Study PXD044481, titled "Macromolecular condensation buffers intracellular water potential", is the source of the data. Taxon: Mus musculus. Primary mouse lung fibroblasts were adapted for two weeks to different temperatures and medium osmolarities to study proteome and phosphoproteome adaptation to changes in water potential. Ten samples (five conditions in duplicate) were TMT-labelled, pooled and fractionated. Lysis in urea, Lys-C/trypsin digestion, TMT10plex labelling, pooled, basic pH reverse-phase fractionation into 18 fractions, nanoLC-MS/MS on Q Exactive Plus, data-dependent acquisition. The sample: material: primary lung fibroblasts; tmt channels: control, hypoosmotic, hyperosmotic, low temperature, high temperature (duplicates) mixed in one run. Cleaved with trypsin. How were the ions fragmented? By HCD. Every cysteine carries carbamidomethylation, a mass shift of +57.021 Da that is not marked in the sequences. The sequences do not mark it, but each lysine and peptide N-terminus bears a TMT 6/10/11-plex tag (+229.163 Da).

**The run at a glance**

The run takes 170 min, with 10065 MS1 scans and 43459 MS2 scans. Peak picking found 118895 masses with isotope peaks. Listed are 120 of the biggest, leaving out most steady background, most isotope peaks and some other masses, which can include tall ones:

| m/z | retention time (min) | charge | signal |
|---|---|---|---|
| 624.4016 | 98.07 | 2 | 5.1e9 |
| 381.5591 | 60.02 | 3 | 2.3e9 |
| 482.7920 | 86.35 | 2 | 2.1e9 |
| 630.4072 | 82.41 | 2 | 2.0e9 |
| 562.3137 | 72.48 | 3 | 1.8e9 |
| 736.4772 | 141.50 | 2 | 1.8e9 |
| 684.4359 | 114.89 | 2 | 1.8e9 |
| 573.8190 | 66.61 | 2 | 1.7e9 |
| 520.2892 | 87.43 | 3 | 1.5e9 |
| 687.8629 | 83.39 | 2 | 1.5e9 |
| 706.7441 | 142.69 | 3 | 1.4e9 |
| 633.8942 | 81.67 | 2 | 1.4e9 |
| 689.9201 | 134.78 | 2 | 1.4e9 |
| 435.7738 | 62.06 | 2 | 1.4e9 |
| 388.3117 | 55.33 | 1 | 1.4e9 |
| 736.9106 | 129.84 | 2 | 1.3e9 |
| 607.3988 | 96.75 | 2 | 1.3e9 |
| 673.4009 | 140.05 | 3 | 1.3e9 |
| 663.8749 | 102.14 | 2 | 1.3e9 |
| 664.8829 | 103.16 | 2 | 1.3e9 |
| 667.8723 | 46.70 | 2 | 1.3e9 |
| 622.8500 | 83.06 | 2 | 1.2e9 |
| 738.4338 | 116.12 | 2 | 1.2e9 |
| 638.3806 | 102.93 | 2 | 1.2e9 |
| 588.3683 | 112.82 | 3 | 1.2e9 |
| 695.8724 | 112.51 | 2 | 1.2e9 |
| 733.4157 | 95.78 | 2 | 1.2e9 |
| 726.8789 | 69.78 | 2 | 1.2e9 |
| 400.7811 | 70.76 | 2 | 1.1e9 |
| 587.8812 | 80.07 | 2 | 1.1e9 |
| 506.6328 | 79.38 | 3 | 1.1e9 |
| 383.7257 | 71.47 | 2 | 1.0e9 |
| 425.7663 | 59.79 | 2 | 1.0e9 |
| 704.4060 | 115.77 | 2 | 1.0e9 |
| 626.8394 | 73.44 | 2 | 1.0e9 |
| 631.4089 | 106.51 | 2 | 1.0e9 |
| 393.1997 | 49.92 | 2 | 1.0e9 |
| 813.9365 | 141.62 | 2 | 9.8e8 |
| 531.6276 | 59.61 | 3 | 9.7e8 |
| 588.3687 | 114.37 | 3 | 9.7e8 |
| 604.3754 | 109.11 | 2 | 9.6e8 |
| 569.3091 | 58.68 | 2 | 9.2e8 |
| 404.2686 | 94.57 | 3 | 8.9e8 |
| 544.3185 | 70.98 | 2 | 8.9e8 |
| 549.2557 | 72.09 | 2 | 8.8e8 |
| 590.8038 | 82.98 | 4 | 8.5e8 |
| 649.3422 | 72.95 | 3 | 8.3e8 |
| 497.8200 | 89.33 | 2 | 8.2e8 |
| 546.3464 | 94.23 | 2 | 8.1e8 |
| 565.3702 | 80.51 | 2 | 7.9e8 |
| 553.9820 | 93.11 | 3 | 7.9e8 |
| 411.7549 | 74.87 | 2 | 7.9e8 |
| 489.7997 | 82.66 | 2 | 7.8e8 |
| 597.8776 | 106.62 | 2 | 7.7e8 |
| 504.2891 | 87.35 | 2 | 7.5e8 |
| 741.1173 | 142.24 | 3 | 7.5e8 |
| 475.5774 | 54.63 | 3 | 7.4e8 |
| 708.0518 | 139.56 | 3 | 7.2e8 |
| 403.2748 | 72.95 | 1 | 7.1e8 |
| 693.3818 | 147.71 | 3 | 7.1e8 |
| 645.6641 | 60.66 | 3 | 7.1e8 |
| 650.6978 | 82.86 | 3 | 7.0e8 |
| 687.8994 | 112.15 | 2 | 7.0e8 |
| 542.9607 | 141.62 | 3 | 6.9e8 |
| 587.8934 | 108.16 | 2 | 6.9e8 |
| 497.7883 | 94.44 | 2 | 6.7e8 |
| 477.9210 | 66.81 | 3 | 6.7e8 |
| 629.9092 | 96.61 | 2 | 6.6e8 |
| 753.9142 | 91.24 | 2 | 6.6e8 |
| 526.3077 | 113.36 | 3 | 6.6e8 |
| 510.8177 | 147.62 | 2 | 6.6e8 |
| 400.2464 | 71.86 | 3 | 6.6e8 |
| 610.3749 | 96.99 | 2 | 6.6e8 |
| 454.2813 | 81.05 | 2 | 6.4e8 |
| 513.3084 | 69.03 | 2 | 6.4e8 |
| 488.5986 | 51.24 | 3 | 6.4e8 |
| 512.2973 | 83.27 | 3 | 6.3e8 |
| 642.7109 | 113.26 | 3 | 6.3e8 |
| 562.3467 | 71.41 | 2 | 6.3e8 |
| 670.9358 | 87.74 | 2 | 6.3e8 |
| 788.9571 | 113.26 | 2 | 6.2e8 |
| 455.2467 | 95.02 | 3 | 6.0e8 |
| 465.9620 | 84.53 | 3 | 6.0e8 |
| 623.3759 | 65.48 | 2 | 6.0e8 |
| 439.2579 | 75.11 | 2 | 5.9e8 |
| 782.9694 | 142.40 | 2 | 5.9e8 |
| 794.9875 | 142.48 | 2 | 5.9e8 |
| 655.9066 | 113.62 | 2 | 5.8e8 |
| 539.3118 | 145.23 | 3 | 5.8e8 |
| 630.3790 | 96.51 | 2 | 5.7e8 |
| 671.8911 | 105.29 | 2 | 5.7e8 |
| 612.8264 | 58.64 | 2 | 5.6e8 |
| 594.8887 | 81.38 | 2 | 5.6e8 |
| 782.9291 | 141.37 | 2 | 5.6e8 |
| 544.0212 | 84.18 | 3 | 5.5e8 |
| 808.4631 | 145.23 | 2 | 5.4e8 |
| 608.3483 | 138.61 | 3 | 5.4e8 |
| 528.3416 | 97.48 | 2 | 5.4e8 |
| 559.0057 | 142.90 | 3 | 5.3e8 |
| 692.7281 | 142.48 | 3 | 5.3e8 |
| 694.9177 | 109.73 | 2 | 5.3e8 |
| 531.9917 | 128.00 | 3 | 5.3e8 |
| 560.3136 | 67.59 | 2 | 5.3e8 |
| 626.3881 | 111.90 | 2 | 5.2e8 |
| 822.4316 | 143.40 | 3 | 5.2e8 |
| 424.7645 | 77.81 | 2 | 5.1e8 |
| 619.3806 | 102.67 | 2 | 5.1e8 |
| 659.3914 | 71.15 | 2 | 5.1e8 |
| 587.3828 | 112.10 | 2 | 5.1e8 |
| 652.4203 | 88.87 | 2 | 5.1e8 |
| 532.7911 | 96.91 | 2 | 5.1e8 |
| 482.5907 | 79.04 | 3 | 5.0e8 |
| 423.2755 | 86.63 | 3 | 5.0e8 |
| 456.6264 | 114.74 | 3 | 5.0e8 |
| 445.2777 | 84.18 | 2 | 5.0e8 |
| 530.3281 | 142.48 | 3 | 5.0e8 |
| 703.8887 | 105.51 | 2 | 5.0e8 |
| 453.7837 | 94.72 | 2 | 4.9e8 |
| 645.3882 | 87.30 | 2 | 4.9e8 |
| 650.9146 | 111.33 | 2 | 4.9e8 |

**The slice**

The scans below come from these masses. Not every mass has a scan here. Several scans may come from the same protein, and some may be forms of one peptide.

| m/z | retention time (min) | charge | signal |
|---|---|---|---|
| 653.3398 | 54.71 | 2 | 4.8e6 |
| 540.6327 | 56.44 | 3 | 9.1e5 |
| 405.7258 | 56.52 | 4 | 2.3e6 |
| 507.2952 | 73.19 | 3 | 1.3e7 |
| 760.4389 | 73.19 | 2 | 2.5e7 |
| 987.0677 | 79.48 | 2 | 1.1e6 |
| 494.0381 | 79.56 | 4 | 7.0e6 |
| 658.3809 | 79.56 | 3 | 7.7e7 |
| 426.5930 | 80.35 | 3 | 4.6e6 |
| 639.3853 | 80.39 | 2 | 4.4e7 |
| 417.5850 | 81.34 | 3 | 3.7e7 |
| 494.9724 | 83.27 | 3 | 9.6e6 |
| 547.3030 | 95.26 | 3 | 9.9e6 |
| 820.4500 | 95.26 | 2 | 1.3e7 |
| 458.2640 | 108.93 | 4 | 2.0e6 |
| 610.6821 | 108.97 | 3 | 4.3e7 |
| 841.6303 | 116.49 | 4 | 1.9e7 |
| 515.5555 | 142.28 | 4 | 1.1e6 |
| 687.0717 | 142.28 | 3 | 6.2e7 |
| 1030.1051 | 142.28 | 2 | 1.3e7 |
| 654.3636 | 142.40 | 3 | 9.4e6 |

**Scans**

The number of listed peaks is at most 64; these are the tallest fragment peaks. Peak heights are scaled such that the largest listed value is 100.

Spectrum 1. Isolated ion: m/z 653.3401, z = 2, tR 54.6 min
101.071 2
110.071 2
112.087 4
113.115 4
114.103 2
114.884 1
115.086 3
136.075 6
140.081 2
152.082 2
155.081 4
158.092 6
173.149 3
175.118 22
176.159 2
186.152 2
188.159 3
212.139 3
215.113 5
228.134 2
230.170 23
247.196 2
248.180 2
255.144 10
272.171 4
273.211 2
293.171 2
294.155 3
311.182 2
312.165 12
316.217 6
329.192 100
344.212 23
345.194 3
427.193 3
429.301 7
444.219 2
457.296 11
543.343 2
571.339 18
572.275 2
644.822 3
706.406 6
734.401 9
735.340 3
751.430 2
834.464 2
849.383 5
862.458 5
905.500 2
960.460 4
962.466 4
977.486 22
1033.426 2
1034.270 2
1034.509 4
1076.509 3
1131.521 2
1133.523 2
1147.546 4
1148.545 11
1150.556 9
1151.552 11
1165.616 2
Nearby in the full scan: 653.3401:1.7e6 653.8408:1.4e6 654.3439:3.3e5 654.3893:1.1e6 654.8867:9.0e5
ID: NINYQDGPR, probability 99%
Marked peaks: 101.071 is Imm-Q, 112.087 is Imm-R-NH3, 136.075 is Imm-Y, 155.081 is int. GP, 158.092 is y(1)-NH3, 175.118 is y(1), 228.134 is int. IN, 230.170 is cleaved tag, 255.144 is y(2)-NH3, 272.171 is y(2), 311.182 is y(3)-H2O, 312.165 is y(3)-NH3, 316.217 is a(1), 329.192 is y(3), 344.212 is b(1), 427.193 is y(4)-NH3, 429.301 is a(2), 444.219 is y(4), 457.296 is b(2), 543.343 is a(3), 571.339 is b(3), 572.275 is y(5), 644.822 is prec-NH3++, 706.406 is a(4), 734.401 is b(4), 735.340 is y(6), 834.464 is a(5), 849.383 is y(7), 862.458 is b(5), 960.460 is b(6)-NH3, 962.466 is y(8), 977.486 is b(6), 1034.509 is b(7)

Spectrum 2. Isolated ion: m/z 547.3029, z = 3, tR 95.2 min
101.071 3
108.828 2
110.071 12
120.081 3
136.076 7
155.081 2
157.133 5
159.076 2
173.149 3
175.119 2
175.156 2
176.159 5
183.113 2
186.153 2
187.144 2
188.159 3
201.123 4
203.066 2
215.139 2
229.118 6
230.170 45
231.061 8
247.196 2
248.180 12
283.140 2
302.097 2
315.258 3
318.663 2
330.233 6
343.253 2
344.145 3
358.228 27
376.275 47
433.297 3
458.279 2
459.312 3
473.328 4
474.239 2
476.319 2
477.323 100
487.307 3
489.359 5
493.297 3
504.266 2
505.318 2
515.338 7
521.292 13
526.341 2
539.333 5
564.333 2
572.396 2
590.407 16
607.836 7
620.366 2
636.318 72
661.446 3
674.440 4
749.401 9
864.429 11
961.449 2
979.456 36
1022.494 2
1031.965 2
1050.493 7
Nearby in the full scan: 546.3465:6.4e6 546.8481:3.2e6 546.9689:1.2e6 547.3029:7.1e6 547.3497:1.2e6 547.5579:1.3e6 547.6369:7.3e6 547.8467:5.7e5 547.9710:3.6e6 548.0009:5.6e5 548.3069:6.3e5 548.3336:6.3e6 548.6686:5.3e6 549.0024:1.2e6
ID: QYDIDDAITK, probability 99%
Marked peaks: 101.071 is Imm-Q, 136.076 is Imm-Y, 187.144 is int. IT-CO, 201.123 is int. DI-CO, 203.066 is int. DD-CO, 215.139 is int. IT, 229.118 is int. DI, 230.170 is cleaved tag, 231.061 is int. DD, 302.097 is int. DDA, 330.233 is a(1), 344.145 is int. DID, 358.228 is b(1), 376.275 is y(1), 459.312 is y(2)-H2O, 477.323 is y(2), 493.297 is a(2), 504.266 is b(2)-NH3, 521.292 is b(2), 572.396 is y(3)-H2O, 590.407 is y(3), 636.318 is b(3), 661.446 is y(4), 749.401 is b(4), 864.429 is b(5), 961.449 is b(6)-H2O, 979.456 is b(6), 1022.494 is a(7), 1050.493 is b(7)

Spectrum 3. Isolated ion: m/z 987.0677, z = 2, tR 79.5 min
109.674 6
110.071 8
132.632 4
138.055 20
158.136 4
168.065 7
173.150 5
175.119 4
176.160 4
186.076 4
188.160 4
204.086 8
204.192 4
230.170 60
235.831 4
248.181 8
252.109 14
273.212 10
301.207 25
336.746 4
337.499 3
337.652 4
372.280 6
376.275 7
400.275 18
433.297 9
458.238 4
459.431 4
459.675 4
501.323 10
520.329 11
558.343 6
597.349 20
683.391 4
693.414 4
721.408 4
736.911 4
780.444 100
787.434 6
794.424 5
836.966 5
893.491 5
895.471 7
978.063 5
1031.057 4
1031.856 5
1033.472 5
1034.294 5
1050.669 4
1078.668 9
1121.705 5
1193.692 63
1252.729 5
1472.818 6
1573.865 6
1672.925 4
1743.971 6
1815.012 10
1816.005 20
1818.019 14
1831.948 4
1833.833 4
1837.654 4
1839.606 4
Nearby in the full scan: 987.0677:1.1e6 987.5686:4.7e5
ID: AVTGYKDPYSGK, probability 99%
Marked peaks: 230.170 is cleaved tag, 273.212 is a(1), 301.207 is b(1), 372.280 is a(2), 376.275 is y(1), 400.275 is b(2), 433.297 is y(2), 501.323 is b(3), 520.329 is y(3), 558.343 is b(4), 597.349 is b(7)++, 683.391 is y(4), 693.414 is a(5), 721.408 is b(5), 736.911 is y(9)++, 780.444 is y(5), 787.434 is y(10)++, 836.966 is y(11)++, 895.471 is y(6), 978.063 is prec-H2O++, 1050.669 is a(6), 1078.668 is b(6), 1193.692 is b(7), 1252.729 is y(7), 1472.818 is y(9), 1573.865 is y(10), 1672.925 is y(11)

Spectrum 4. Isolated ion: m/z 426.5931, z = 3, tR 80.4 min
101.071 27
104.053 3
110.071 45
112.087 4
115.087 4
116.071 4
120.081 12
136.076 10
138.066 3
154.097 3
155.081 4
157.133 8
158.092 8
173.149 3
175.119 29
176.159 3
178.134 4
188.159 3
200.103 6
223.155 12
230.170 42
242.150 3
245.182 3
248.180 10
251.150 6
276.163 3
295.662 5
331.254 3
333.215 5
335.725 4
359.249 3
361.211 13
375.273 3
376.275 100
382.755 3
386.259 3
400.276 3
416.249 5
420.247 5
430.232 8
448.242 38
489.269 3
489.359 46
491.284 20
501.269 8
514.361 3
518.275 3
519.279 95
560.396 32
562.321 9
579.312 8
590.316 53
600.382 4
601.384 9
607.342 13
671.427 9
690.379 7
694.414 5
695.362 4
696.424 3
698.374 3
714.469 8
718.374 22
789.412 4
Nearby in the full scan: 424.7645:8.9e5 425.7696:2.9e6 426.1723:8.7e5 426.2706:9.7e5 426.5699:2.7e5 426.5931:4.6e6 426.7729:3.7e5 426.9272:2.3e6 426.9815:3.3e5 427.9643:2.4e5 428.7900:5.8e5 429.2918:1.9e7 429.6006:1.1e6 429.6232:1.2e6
ID: MSAAQALK, probability 99%
Marked peaks: 101.071 is Imm-Q, 104.053 is Imm-M, 200.103 is int. AQ, 230.170 is cleaved tag, 245.182 is y(2)++, 333.215 is a(1), 359.249 is y(1)-NH3, 361.211 is b(1), 376.275 is y(1), 420.247 is a(2), 430.232 is b(2)-H2O, 448.242 is b(2), 489.359 is y(2), 491.284 is a(3), 501.269 is b(3)-H2O, 519.279 is b(3), 560.396 is y(3), 562.321 is a(4), 590.316 is b(4), 671.427 is y(4)-NH3, 690.379 is a(5), 718.374 is b(5), 789.412 is b(6)

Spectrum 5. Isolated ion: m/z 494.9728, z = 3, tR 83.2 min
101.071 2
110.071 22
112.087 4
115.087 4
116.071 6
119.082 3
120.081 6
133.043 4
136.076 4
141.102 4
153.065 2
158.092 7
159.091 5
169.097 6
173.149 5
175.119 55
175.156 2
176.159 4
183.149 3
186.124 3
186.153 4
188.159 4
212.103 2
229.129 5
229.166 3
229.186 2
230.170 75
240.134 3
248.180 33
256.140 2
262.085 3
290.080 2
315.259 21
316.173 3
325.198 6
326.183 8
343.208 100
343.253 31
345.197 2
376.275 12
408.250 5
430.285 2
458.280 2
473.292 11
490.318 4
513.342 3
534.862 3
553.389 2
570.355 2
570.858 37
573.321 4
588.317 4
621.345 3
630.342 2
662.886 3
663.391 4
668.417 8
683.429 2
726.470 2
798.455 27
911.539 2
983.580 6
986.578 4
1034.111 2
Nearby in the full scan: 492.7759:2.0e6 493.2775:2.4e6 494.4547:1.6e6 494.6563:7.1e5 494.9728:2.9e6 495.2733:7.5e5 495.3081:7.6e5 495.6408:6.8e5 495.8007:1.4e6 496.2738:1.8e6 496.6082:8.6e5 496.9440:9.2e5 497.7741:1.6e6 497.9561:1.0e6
ID: LPLDKDPAR, probability 99%
Marked peaks: 112.087 is Imm-R-NH3, 141.102 is int. PA-CO, 158.092 is y(1)-NH3, 169.097 is int. PA, 175.119 is y(1), 229.129 is y(2)-NH3, 230.170 is cleaved tag, 315.259 is a(1), 325.198 is y(3)-H2O, 326.183 is y(3)-NH3, 343.208 is y(3), 343.253 is b(1), 408.250 is y(5)++, 473.292 is int. DK, 513.342 is b(5)++, 553.389 is b(3), 570.858 is b(6)++, 588.317 is int. DKD, 668.417 is b(4), 683.429 is int. PLDK, 798.455 is int. PLDKD

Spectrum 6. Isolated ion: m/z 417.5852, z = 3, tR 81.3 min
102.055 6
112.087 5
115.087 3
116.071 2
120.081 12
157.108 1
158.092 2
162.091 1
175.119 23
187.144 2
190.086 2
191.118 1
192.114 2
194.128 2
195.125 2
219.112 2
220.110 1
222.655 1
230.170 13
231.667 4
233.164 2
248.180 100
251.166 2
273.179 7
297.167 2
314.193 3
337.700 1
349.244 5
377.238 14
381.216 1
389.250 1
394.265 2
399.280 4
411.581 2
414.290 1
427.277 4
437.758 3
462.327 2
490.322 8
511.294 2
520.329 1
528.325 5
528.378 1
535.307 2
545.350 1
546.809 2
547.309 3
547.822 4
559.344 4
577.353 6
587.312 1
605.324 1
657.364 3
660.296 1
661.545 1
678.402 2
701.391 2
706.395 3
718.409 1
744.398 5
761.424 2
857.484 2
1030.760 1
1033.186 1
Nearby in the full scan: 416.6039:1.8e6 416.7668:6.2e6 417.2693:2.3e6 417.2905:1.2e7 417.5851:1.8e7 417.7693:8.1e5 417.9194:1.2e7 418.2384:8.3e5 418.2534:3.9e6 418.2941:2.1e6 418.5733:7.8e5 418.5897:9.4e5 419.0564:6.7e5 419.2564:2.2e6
ID: FISETLRR, probability 99%
Marked peaks: 102.055 is Imm-E, 112.087 is Imm-R-NH3, 120.081 is Imm-F, 157.108 is y(1)-H2O, 158.092 is y(1)-NH3, 175.119 is y(1), 222.655 is y(3)++, 230.170 is cleaved tag, 273.179 is y(4)++, 314.193 is y(2)-NH3, 337.700 is y(5)++, 349.244 is a(1), 377.238 is b(1), 381.216 is y(6)++, 411.581 is prec-H2O+++, 427.277 is y(3)-NH3, 437.758 is y(7)++, 462.327 is a(2), 490.322 is b(2), 528.325 is y(4)-NH3, 545.350 is y(4), 559.344 is b(3)-H2O, 577.353 is b(3), 657.364 is y(5)-NH3, 678.402 is a(4), 706.395 is b(4), 744.398 is y(6)-NH3, 761.424 is y(6), 857.484 is y(7)-NH3

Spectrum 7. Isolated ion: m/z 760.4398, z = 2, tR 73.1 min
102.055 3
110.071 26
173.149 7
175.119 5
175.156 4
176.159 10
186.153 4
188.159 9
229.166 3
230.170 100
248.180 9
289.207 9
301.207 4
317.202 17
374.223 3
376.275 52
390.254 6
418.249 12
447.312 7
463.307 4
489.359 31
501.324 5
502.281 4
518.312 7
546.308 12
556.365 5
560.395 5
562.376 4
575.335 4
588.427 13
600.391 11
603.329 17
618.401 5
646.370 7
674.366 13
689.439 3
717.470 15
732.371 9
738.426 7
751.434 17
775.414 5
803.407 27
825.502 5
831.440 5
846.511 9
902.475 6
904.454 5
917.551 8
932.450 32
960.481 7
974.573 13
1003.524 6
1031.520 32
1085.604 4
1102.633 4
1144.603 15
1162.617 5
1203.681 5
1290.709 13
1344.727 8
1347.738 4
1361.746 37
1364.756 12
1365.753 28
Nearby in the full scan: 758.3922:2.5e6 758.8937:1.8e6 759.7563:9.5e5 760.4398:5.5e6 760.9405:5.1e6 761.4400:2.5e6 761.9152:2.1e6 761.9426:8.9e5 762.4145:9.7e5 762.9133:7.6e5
ID: STQGAEEVLK, probability 99%
Marked peaks: 102.055 is Imm-E, 230.170 is cleaved tag, 289.207 is a(1), 317.202 is b(1), 376.275 is y(1), 390.254 is a(2), 418.249 is b(2), 489.359 is y(2), 518.312 is a(3), 546.308 is b(3), 575.335 is a(4), 588.427 is y(3), 603.329 is b(4), 646.370 is a(5), 674.366 is b(5), 717.470 is y(4), 751.434 is prec-H2O++, 775.414 is a(6), 803.407 is b(6), 846.511 is y(5), 904.454 is a(7), 917.551 is y(6), 932.450 is b(7), 974.573 is y(7), 1003.524 is a(8), 1031.520 is b(8), 1085.604 is y(8)-NH3, 1102.633 is y(8), 1144.603 is b(9), 1203.681 is y(9)

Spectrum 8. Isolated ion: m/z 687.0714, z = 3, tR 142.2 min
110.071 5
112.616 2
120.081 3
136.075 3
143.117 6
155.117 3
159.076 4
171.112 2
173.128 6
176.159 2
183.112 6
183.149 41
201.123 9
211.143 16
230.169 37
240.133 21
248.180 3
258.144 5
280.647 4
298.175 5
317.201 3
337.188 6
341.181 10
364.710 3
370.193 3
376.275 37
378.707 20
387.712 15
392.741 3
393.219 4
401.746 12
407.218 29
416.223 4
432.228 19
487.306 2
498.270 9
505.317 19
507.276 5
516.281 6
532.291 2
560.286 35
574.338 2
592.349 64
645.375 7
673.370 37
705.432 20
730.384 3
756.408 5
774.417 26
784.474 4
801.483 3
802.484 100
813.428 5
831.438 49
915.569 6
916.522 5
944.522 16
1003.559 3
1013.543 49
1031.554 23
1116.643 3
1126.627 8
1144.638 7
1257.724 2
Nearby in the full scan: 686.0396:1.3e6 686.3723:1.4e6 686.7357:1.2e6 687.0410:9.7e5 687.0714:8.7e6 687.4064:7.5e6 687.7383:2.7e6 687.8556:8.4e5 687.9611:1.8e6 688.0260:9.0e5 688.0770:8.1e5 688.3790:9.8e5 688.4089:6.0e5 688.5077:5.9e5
ID: SDQLTGLSLLPLSEK, probability 99%
Marked peaks: 143.117 is int. GL-CO, 159.076 is int. TG, 171.112 is int. GL, 173.128 is int. LS-CO, 183.112 is int. LS-H2O, 183.149 is int. LP-CO, 201.123 is int. LS, 211.143 is int. LP, 230.169 is cleaved tag, 240.133 is int. GLS-H2O, 258.144 is int. GLS, 298.175 is int. PLS, 317.201 is b(1), 376.275 is y(1), 392.741 is y(5)-H2O++, 401.746 is y(5)++, 432.228 is b(2), 487.306 is y(2)-H2O, 505.317 is y(2), 532.291 is a(3), 560.286 is b(3), 574.338 is y(3)-H2O, 592.349 is y(3), 645.375 is a(4), 673.370 is b(4), 705.432 is y(4), 756.408 is b(5)-H2O, 774.417 is b(5), 784.474 is y(5)-H2O, 802.484 is y(5), 813.428 is b(6)-H2O, 831.438 is b(6), 915.569 is y(6), 916.522 is a(7), 944.522 is b(7), 1003.559 is a(8), 1013.543 is b(8)-H2O, 1031.554 is b(8), 1116.643 is a(9), 1126.627 is b(9)-H2O, 1144.638 is b(9), 1257.724 is b(10)

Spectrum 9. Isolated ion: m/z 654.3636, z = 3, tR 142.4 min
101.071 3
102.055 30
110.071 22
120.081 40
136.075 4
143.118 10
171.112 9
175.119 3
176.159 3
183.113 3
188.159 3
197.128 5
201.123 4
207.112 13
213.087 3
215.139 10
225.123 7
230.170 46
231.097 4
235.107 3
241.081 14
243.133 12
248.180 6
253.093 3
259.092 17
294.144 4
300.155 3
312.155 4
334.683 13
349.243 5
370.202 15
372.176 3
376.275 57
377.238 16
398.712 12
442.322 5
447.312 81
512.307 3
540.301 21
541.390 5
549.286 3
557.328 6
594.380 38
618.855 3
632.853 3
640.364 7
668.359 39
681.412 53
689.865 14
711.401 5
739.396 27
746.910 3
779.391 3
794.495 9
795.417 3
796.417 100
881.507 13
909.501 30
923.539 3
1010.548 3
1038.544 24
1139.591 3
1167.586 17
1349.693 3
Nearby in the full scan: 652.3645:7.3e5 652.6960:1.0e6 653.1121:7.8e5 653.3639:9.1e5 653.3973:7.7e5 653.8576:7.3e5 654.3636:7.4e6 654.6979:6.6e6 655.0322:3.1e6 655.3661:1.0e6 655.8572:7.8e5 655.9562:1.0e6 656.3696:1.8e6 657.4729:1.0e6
ID: FYQAGLEELSFAK, probability 99%
Marked peaks: 101.071 is Imm-Q, 102.055 is Imm-E, 120.081 is Imm-F, 136.075 is Imm-Y, 143.118 is int. GL-CO, 171.112 is int. GL, 183.113 is int. LS-H2O, 201.123 is int. LS, 207.112 is int. SF-CO, 215.139 is int. LE-CO, 225.123 is int. LE-H2O, 230.170 is cleaved tag, 231.097 is int. EE-CO, 235.107 is int. SF, 241.081 is int. EE-H2O, 243.133 is int. LE, 259.092 is int. EE, 300.155 is int. GLE, 349.243 is a(1), 372.176 is int. LEE, 376.275 is y(1), 377.238 is b(1), 447.312 is y(2), 512.307 is a(2), 540.301 is b(2), 594.380 is y(3), 640.364 is a(3), 668.359 is b(3), 681.412 is y(4), 711.401 is y(11)++, 739.396 is b(4), 779.391 is b(5)-NH3, 794.495 is y(5), 796.417 is b(5), 881.507 is a(6), 909.501 is b(6), 923.539 is y(6), 1010.548 is a(7), 1038.544 is b(7), 1139.591 is a(8), 1167.586 is b(8), 1349.693 is b(10)-H2O

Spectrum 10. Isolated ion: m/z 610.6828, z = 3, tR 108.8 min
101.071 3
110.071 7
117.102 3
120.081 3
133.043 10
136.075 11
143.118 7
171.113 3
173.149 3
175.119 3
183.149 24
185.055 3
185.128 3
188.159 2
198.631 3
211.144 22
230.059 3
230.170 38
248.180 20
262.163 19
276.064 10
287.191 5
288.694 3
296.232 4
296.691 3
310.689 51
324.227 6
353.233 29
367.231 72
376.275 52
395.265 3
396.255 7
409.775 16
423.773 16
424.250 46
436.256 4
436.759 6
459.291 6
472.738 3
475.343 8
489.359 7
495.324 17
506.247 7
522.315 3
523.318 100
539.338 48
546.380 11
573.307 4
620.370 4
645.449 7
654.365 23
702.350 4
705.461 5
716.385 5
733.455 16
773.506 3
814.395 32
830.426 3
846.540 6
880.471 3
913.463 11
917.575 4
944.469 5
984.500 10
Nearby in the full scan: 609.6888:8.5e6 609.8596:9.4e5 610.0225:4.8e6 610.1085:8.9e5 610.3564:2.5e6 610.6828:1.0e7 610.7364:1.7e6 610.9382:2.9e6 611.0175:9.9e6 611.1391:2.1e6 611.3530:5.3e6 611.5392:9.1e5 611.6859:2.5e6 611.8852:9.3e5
ID: GHVPLIAVCDYK, probability 99%
Marked peaks: 110.071 is Imm-H, 133.043 is Imm-C(cam), 136.075 is Imm-Y, 143.118 is int. AV-CO, 171.113 is int. AV, 183.149 is int. PL-CO, 185.128 is int. IA, 211.144 is int. PL, 230.170 is cleaved tag, 262.163 is b(3)++, 276.064 is int. CD, 287.191 is b(1), 310.689 is b(4)++, 324.227 is int. PLI, 367.231 is b(5)++, 376.275 is y(1), 395.265 is int. PLIA, 396.255 is a(2), 423.773 is b(6)++, 424.250 is b(2), 459.291 is b(7)++, 495.324 is a(3), 522.315 is y(2)-NH3, 523.318 is b(3), 539.338 is y(2), 620.370 is b(4), 654.365 is y(3), 705.461 is a(5), 733.455 is b(5), 814.395 is y(4), 846.540 is b(6), 913.463 is y(5), 917.575 is b(7), 984.500 is y(6)

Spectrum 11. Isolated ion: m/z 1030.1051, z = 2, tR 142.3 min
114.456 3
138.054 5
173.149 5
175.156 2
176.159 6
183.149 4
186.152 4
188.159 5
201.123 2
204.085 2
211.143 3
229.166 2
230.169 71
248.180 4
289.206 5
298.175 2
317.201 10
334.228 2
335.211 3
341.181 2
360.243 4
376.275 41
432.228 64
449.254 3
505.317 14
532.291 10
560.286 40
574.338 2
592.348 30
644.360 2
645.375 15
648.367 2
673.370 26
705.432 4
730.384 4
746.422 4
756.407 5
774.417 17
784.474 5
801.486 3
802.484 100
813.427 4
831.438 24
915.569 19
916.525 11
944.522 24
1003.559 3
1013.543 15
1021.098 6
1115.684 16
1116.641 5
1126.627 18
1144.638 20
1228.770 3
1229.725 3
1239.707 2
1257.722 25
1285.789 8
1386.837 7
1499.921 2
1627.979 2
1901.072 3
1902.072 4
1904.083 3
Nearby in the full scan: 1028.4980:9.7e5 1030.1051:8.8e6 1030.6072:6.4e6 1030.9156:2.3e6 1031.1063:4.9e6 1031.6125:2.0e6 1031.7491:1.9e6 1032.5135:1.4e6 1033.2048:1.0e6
Same neutral mass as scan 8, at another charge and at about the same time. The peaks in common include that scan's b(9), b(10), y(1), y(2), y(3), y(4), y(5) and y(6).
ID: SDQLTGLSLLPLSEK, probability 99%
Marked peaks: 183.149 is int. LP-CO, 201.123 is int. LS, 211.143 is int. LP, 230.169 is cleaved tag, 289.206 is a(1), 298.175 is int. PLS, 317.201 is b(1), 376.275 is y(1), 432.228 is b(2), 505.317 is y(2), 532.291 is a(3), 560.286 is b(3), 574.338 is y(3)-H2O, 592.348 is y(3), 645.375 is a(4), 673.370 is b(4), 705.432 is y(4), 746.422 is a(5), 756.407 is b(5)-H2O, 774.417 is b(5), 784.474 is y(5)-H2O, 802.484 is y(5), 813.427 is b(6)-H2O, 831.438 is b(6), 915.569 is y(6), 916.525 is a(7), 944.522 is b(7), 1013.543 is b(8)-H2O, 1021.098 is prec-H2O++, 1115.684 is y(8), 1116.641 is a(9), 1126.627 is b(9)-H2O, 1144.638 is b(9), 1228.770 is y(9), 1229.725 is a(10), 1239.707 is b(10)-H2O, 1257.722 is b(10), 1285.789 is y(10), 1386.837 is y(11), 1499.921 is y(12), 1627.979 is y(13)

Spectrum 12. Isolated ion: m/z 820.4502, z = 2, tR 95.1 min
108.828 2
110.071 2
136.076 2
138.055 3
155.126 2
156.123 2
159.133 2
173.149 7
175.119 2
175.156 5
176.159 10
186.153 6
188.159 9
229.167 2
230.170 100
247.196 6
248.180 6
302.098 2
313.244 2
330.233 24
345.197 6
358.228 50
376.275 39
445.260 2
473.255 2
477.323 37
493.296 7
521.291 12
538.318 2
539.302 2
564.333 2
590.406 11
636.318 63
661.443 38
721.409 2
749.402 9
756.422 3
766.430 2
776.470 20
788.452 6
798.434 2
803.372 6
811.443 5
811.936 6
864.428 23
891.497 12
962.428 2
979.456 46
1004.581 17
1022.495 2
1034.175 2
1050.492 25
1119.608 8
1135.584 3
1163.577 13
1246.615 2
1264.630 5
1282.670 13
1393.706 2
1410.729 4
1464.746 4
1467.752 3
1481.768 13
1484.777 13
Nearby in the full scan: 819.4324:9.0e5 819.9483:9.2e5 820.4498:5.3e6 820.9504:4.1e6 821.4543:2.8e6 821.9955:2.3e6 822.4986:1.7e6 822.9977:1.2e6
The same neutral mass as scan 2, at another charge and at about the same time. Recurring here: scan 2's b(4), b(5), b(6), b(7), y(1), y(2), y(3) and y(4).
ID: QYDIDDAITK, probability 99%
Marked peaks: 136.076 is Imm-Y, 230.170 is cleaved tag, 302.098 is int. DDA, 330.233 is a(1), 358.228 is b(1), 376.275 is y(1), 477.323 is y(2), 493.296 is a(2), 521.291 is b(2), 590.406 is y(3), 636.318 is b(3), 661.443 is y(4), 721.409 is a(4), 749.402 is b(4), 776.470 is y(5), 811.443 is prec-H2O++, 811.936 is prec-NH3++, 864.428 is b(5), 891.497 is y(6), 962.428 is b(6)-NH3, 979.456 is b(6), 1004.581 is y(7), 1022.495 is a(7), 1050.492 is b(7), 1119.608 is y(8), 1135.584 is a(8), 1163.577 is b(8), 1246.615 is b(9)-H2O, 1264.630 is b(9), 1282.670 is y(9)

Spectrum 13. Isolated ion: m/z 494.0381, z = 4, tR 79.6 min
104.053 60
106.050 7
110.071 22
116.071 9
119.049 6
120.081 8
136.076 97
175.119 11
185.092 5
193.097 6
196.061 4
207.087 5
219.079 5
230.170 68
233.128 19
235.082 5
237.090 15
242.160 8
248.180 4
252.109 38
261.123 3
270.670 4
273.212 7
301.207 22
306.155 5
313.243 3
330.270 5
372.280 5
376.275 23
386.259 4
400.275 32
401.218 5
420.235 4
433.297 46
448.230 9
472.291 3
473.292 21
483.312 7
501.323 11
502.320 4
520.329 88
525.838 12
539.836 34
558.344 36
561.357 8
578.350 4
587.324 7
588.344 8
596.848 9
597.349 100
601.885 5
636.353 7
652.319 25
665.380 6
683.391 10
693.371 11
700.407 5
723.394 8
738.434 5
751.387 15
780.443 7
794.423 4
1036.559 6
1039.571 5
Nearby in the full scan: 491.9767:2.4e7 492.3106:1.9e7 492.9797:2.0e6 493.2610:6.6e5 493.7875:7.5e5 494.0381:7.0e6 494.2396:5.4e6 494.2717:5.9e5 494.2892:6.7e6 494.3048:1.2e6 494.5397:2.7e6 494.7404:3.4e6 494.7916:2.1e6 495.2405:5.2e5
The same neutral mass as scan 3, at another charge and at about the same time. The peaks in common include that scan's b(3), b(4), b(7)++, y(1), y(2), y(3), y(4) and y(5).
ID: AVTGYKDPYSGK, probability 99%
Marked peaks: 136.076 is Imm-Y, 230.170 is cleaved tag, 233.128 is int. PY-CO, 261.123 is int. PY, 273.212 is a(1), 301.207 is b(1), 372.280 is a(2), 376.275 is y(1), 400.275 is b(2), 433.297 is y(2), 473.292 is int. KD, 483.312 is b(3)-H2O, 501.323 is b(3), 502.320 is y(3)-H2O, 520.329 is y(3), 539.836 is b(6)++, 558.344 is b(4), 578.350 is int. GYK, 588.344 is b(7)-H2O++, 597.349 is b(7)++, 636.353 is int. YKD, 665.380 is y(4)-H2O, 683.391 is y(4), 693.371 is int. GYKD, 780.443 is y(5)

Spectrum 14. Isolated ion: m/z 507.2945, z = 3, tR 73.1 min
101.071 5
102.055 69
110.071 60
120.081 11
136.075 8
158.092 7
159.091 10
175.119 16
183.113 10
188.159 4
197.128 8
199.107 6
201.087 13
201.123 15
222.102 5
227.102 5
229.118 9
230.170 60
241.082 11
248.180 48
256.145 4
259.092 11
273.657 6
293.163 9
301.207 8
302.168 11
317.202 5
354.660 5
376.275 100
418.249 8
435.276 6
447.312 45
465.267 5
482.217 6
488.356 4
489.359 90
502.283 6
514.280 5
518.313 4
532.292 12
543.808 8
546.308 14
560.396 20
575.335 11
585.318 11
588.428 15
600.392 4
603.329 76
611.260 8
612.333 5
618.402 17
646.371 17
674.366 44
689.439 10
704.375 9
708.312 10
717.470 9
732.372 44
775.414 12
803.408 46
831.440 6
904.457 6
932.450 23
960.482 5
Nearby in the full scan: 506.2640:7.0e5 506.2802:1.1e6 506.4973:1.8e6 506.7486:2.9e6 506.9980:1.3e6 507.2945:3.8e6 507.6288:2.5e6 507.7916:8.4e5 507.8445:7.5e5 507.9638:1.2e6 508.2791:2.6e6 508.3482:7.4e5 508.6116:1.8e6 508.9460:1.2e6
The same neutral mass as scan 7, in a different charge state and at about the same time. The peaks in common include that scan's b(4), b(5), b(6), b(7), y(1), y(2), y(3) and y(4).
ID: STQGAEEVLK, probability 99%
Marked peaks: 101.071 is Imm-Q, 102.055 is Imm-E, 230.170 is cleaved tag, 317.202 is b(1), 376.275 is y(1), 418.249 is b(2), 489.359 is y(2), 518.313 is a(3), 546.308 is b(3), 575.335 is a(4), 585.318 is b(4)-H2O, 588.428 is y(3), 603.329 is b(4), 646.371 is a(5), 674.366 is b(5), 717.470 is y(4), 775.414 is a(6), 803.408 is b(6), 904.457 is a(7), 932.450 is b(7)

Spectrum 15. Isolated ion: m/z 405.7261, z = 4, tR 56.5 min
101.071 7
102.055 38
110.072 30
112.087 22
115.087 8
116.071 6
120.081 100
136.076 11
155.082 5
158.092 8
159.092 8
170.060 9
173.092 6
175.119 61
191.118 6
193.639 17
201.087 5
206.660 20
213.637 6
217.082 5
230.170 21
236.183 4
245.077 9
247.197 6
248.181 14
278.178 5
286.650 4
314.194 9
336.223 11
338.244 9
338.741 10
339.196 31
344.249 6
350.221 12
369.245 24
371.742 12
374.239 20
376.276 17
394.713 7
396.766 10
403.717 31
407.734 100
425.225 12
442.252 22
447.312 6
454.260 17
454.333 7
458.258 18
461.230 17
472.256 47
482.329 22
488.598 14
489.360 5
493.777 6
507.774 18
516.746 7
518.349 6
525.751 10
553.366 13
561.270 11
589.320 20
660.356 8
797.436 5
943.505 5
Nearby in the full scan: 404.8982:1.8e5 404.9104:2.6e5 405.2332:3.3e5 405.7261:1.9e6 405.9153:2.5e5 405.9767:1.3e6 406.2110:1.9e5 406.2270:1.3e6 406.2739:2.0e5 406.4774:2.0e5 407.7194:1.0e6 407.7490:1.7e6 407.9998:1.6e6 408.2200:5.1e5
ID: RLAEDEAFQRR, probability 99%
Marked peaks: 101.071 is Imm-Q, 102.055 is Imm-E, 112.087 is Imm-R-NH3, 120.081 is Imm-F, 158.092 is y(1)-NH3, 173.092 is int. AE-CO, 175.119 is y(1), 193.639 is b(1)++, 201.087 is int. AE, 217.082 is int. ED-CO, 230.170 is cleaved tag, 245.077 is int. ED, 314.194 is y(2)-NH3, 339.196 is y(5)++, 350.221 is b(4)++, 394.713 is y(6)-H2O++, 403.717 is y(6)++, 407.734 is b(5)++, 442.252 is y(3)-NH3, 461.230 is y(7)++, 472.256 is b(6)++, 482.329 is b(2)-NH3, 507.774 is b(7)++, 516.746 is y(8)-H2O++, 525.751 is y(8)++, 553.366 is b(3)-NH3, 561.270 is y(9)++, 589.320 is y(4)-NH3, 660.356 is y(5)-NH3, 797.436 is b(5)-NH3, 943.505 is b(6)

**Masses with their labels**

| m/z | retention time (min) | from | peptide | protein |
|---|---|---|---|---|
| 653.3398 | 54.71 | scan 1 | NINYQDGPR | Ubac2 |
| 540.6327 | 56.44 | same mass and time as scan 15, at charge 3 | RLAEDEAFQRR | Plec |
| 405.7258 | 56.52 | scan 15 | RLAEDEAFQRR | Plec |
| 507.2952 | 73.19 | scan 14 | STQGAEEVLK | Plec |
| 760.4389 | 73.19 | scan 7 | STQGAEEVLK | Plec |
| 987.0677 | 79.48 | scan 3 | AVTGYKDPYSGK | Plec |
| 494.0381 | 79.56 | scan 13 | AVTGYKDPYSGK | Plec |
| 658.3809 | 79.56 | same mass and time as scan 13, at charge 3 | AVTGYKDPYSGK | Plec |
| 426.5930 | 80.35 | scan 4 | MSAAQALK | Plec |
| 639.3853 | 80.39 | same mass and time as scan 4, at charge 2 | MSAAQALK | Plec |
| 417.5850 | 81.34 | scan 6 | FISETLRR | Plec |
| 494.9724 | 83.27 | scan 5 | LPLDKDPAR | Plec |
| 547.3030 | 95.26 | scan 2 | QYDIDDAITK | Plec |
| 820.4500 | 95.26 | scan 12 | QYDIDDAITK | Plec |
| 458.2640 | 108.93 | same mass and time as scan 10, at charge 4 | GHVPLIAVCDYK | Plec |
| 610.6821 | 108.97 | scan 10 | GHVPLIAVCDYK | Plec |
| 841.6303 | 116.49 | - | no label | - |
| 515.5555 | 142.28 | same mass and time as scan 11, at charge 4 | SDQLTGLSLLPLSEK | Plec |
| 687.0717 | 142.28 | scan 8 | SDQLTGLSLLPLSEK | Plec |
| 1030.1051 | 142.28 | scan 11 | SDQLTGLSLLPLSEK | Plec |
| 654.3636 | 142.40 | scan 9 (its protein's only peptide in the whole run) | FYQAGLEELSFAK | Serpinb8 (rests on one peptide) |

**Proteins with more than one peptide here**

- Scans 2, 3, 4, 5, 6, 7, 8, 10, 11, 12, 13, 14 and 15: 9 peptides of Plectin (Plec, Q9QXS1). These scans cover residues 950-961, 1154-1162, 1242-1251, 1481-1488, 2013-2023, 3345-3359, 4154-4165, 4346-4355 and 4512-4519 of its 4691 residues.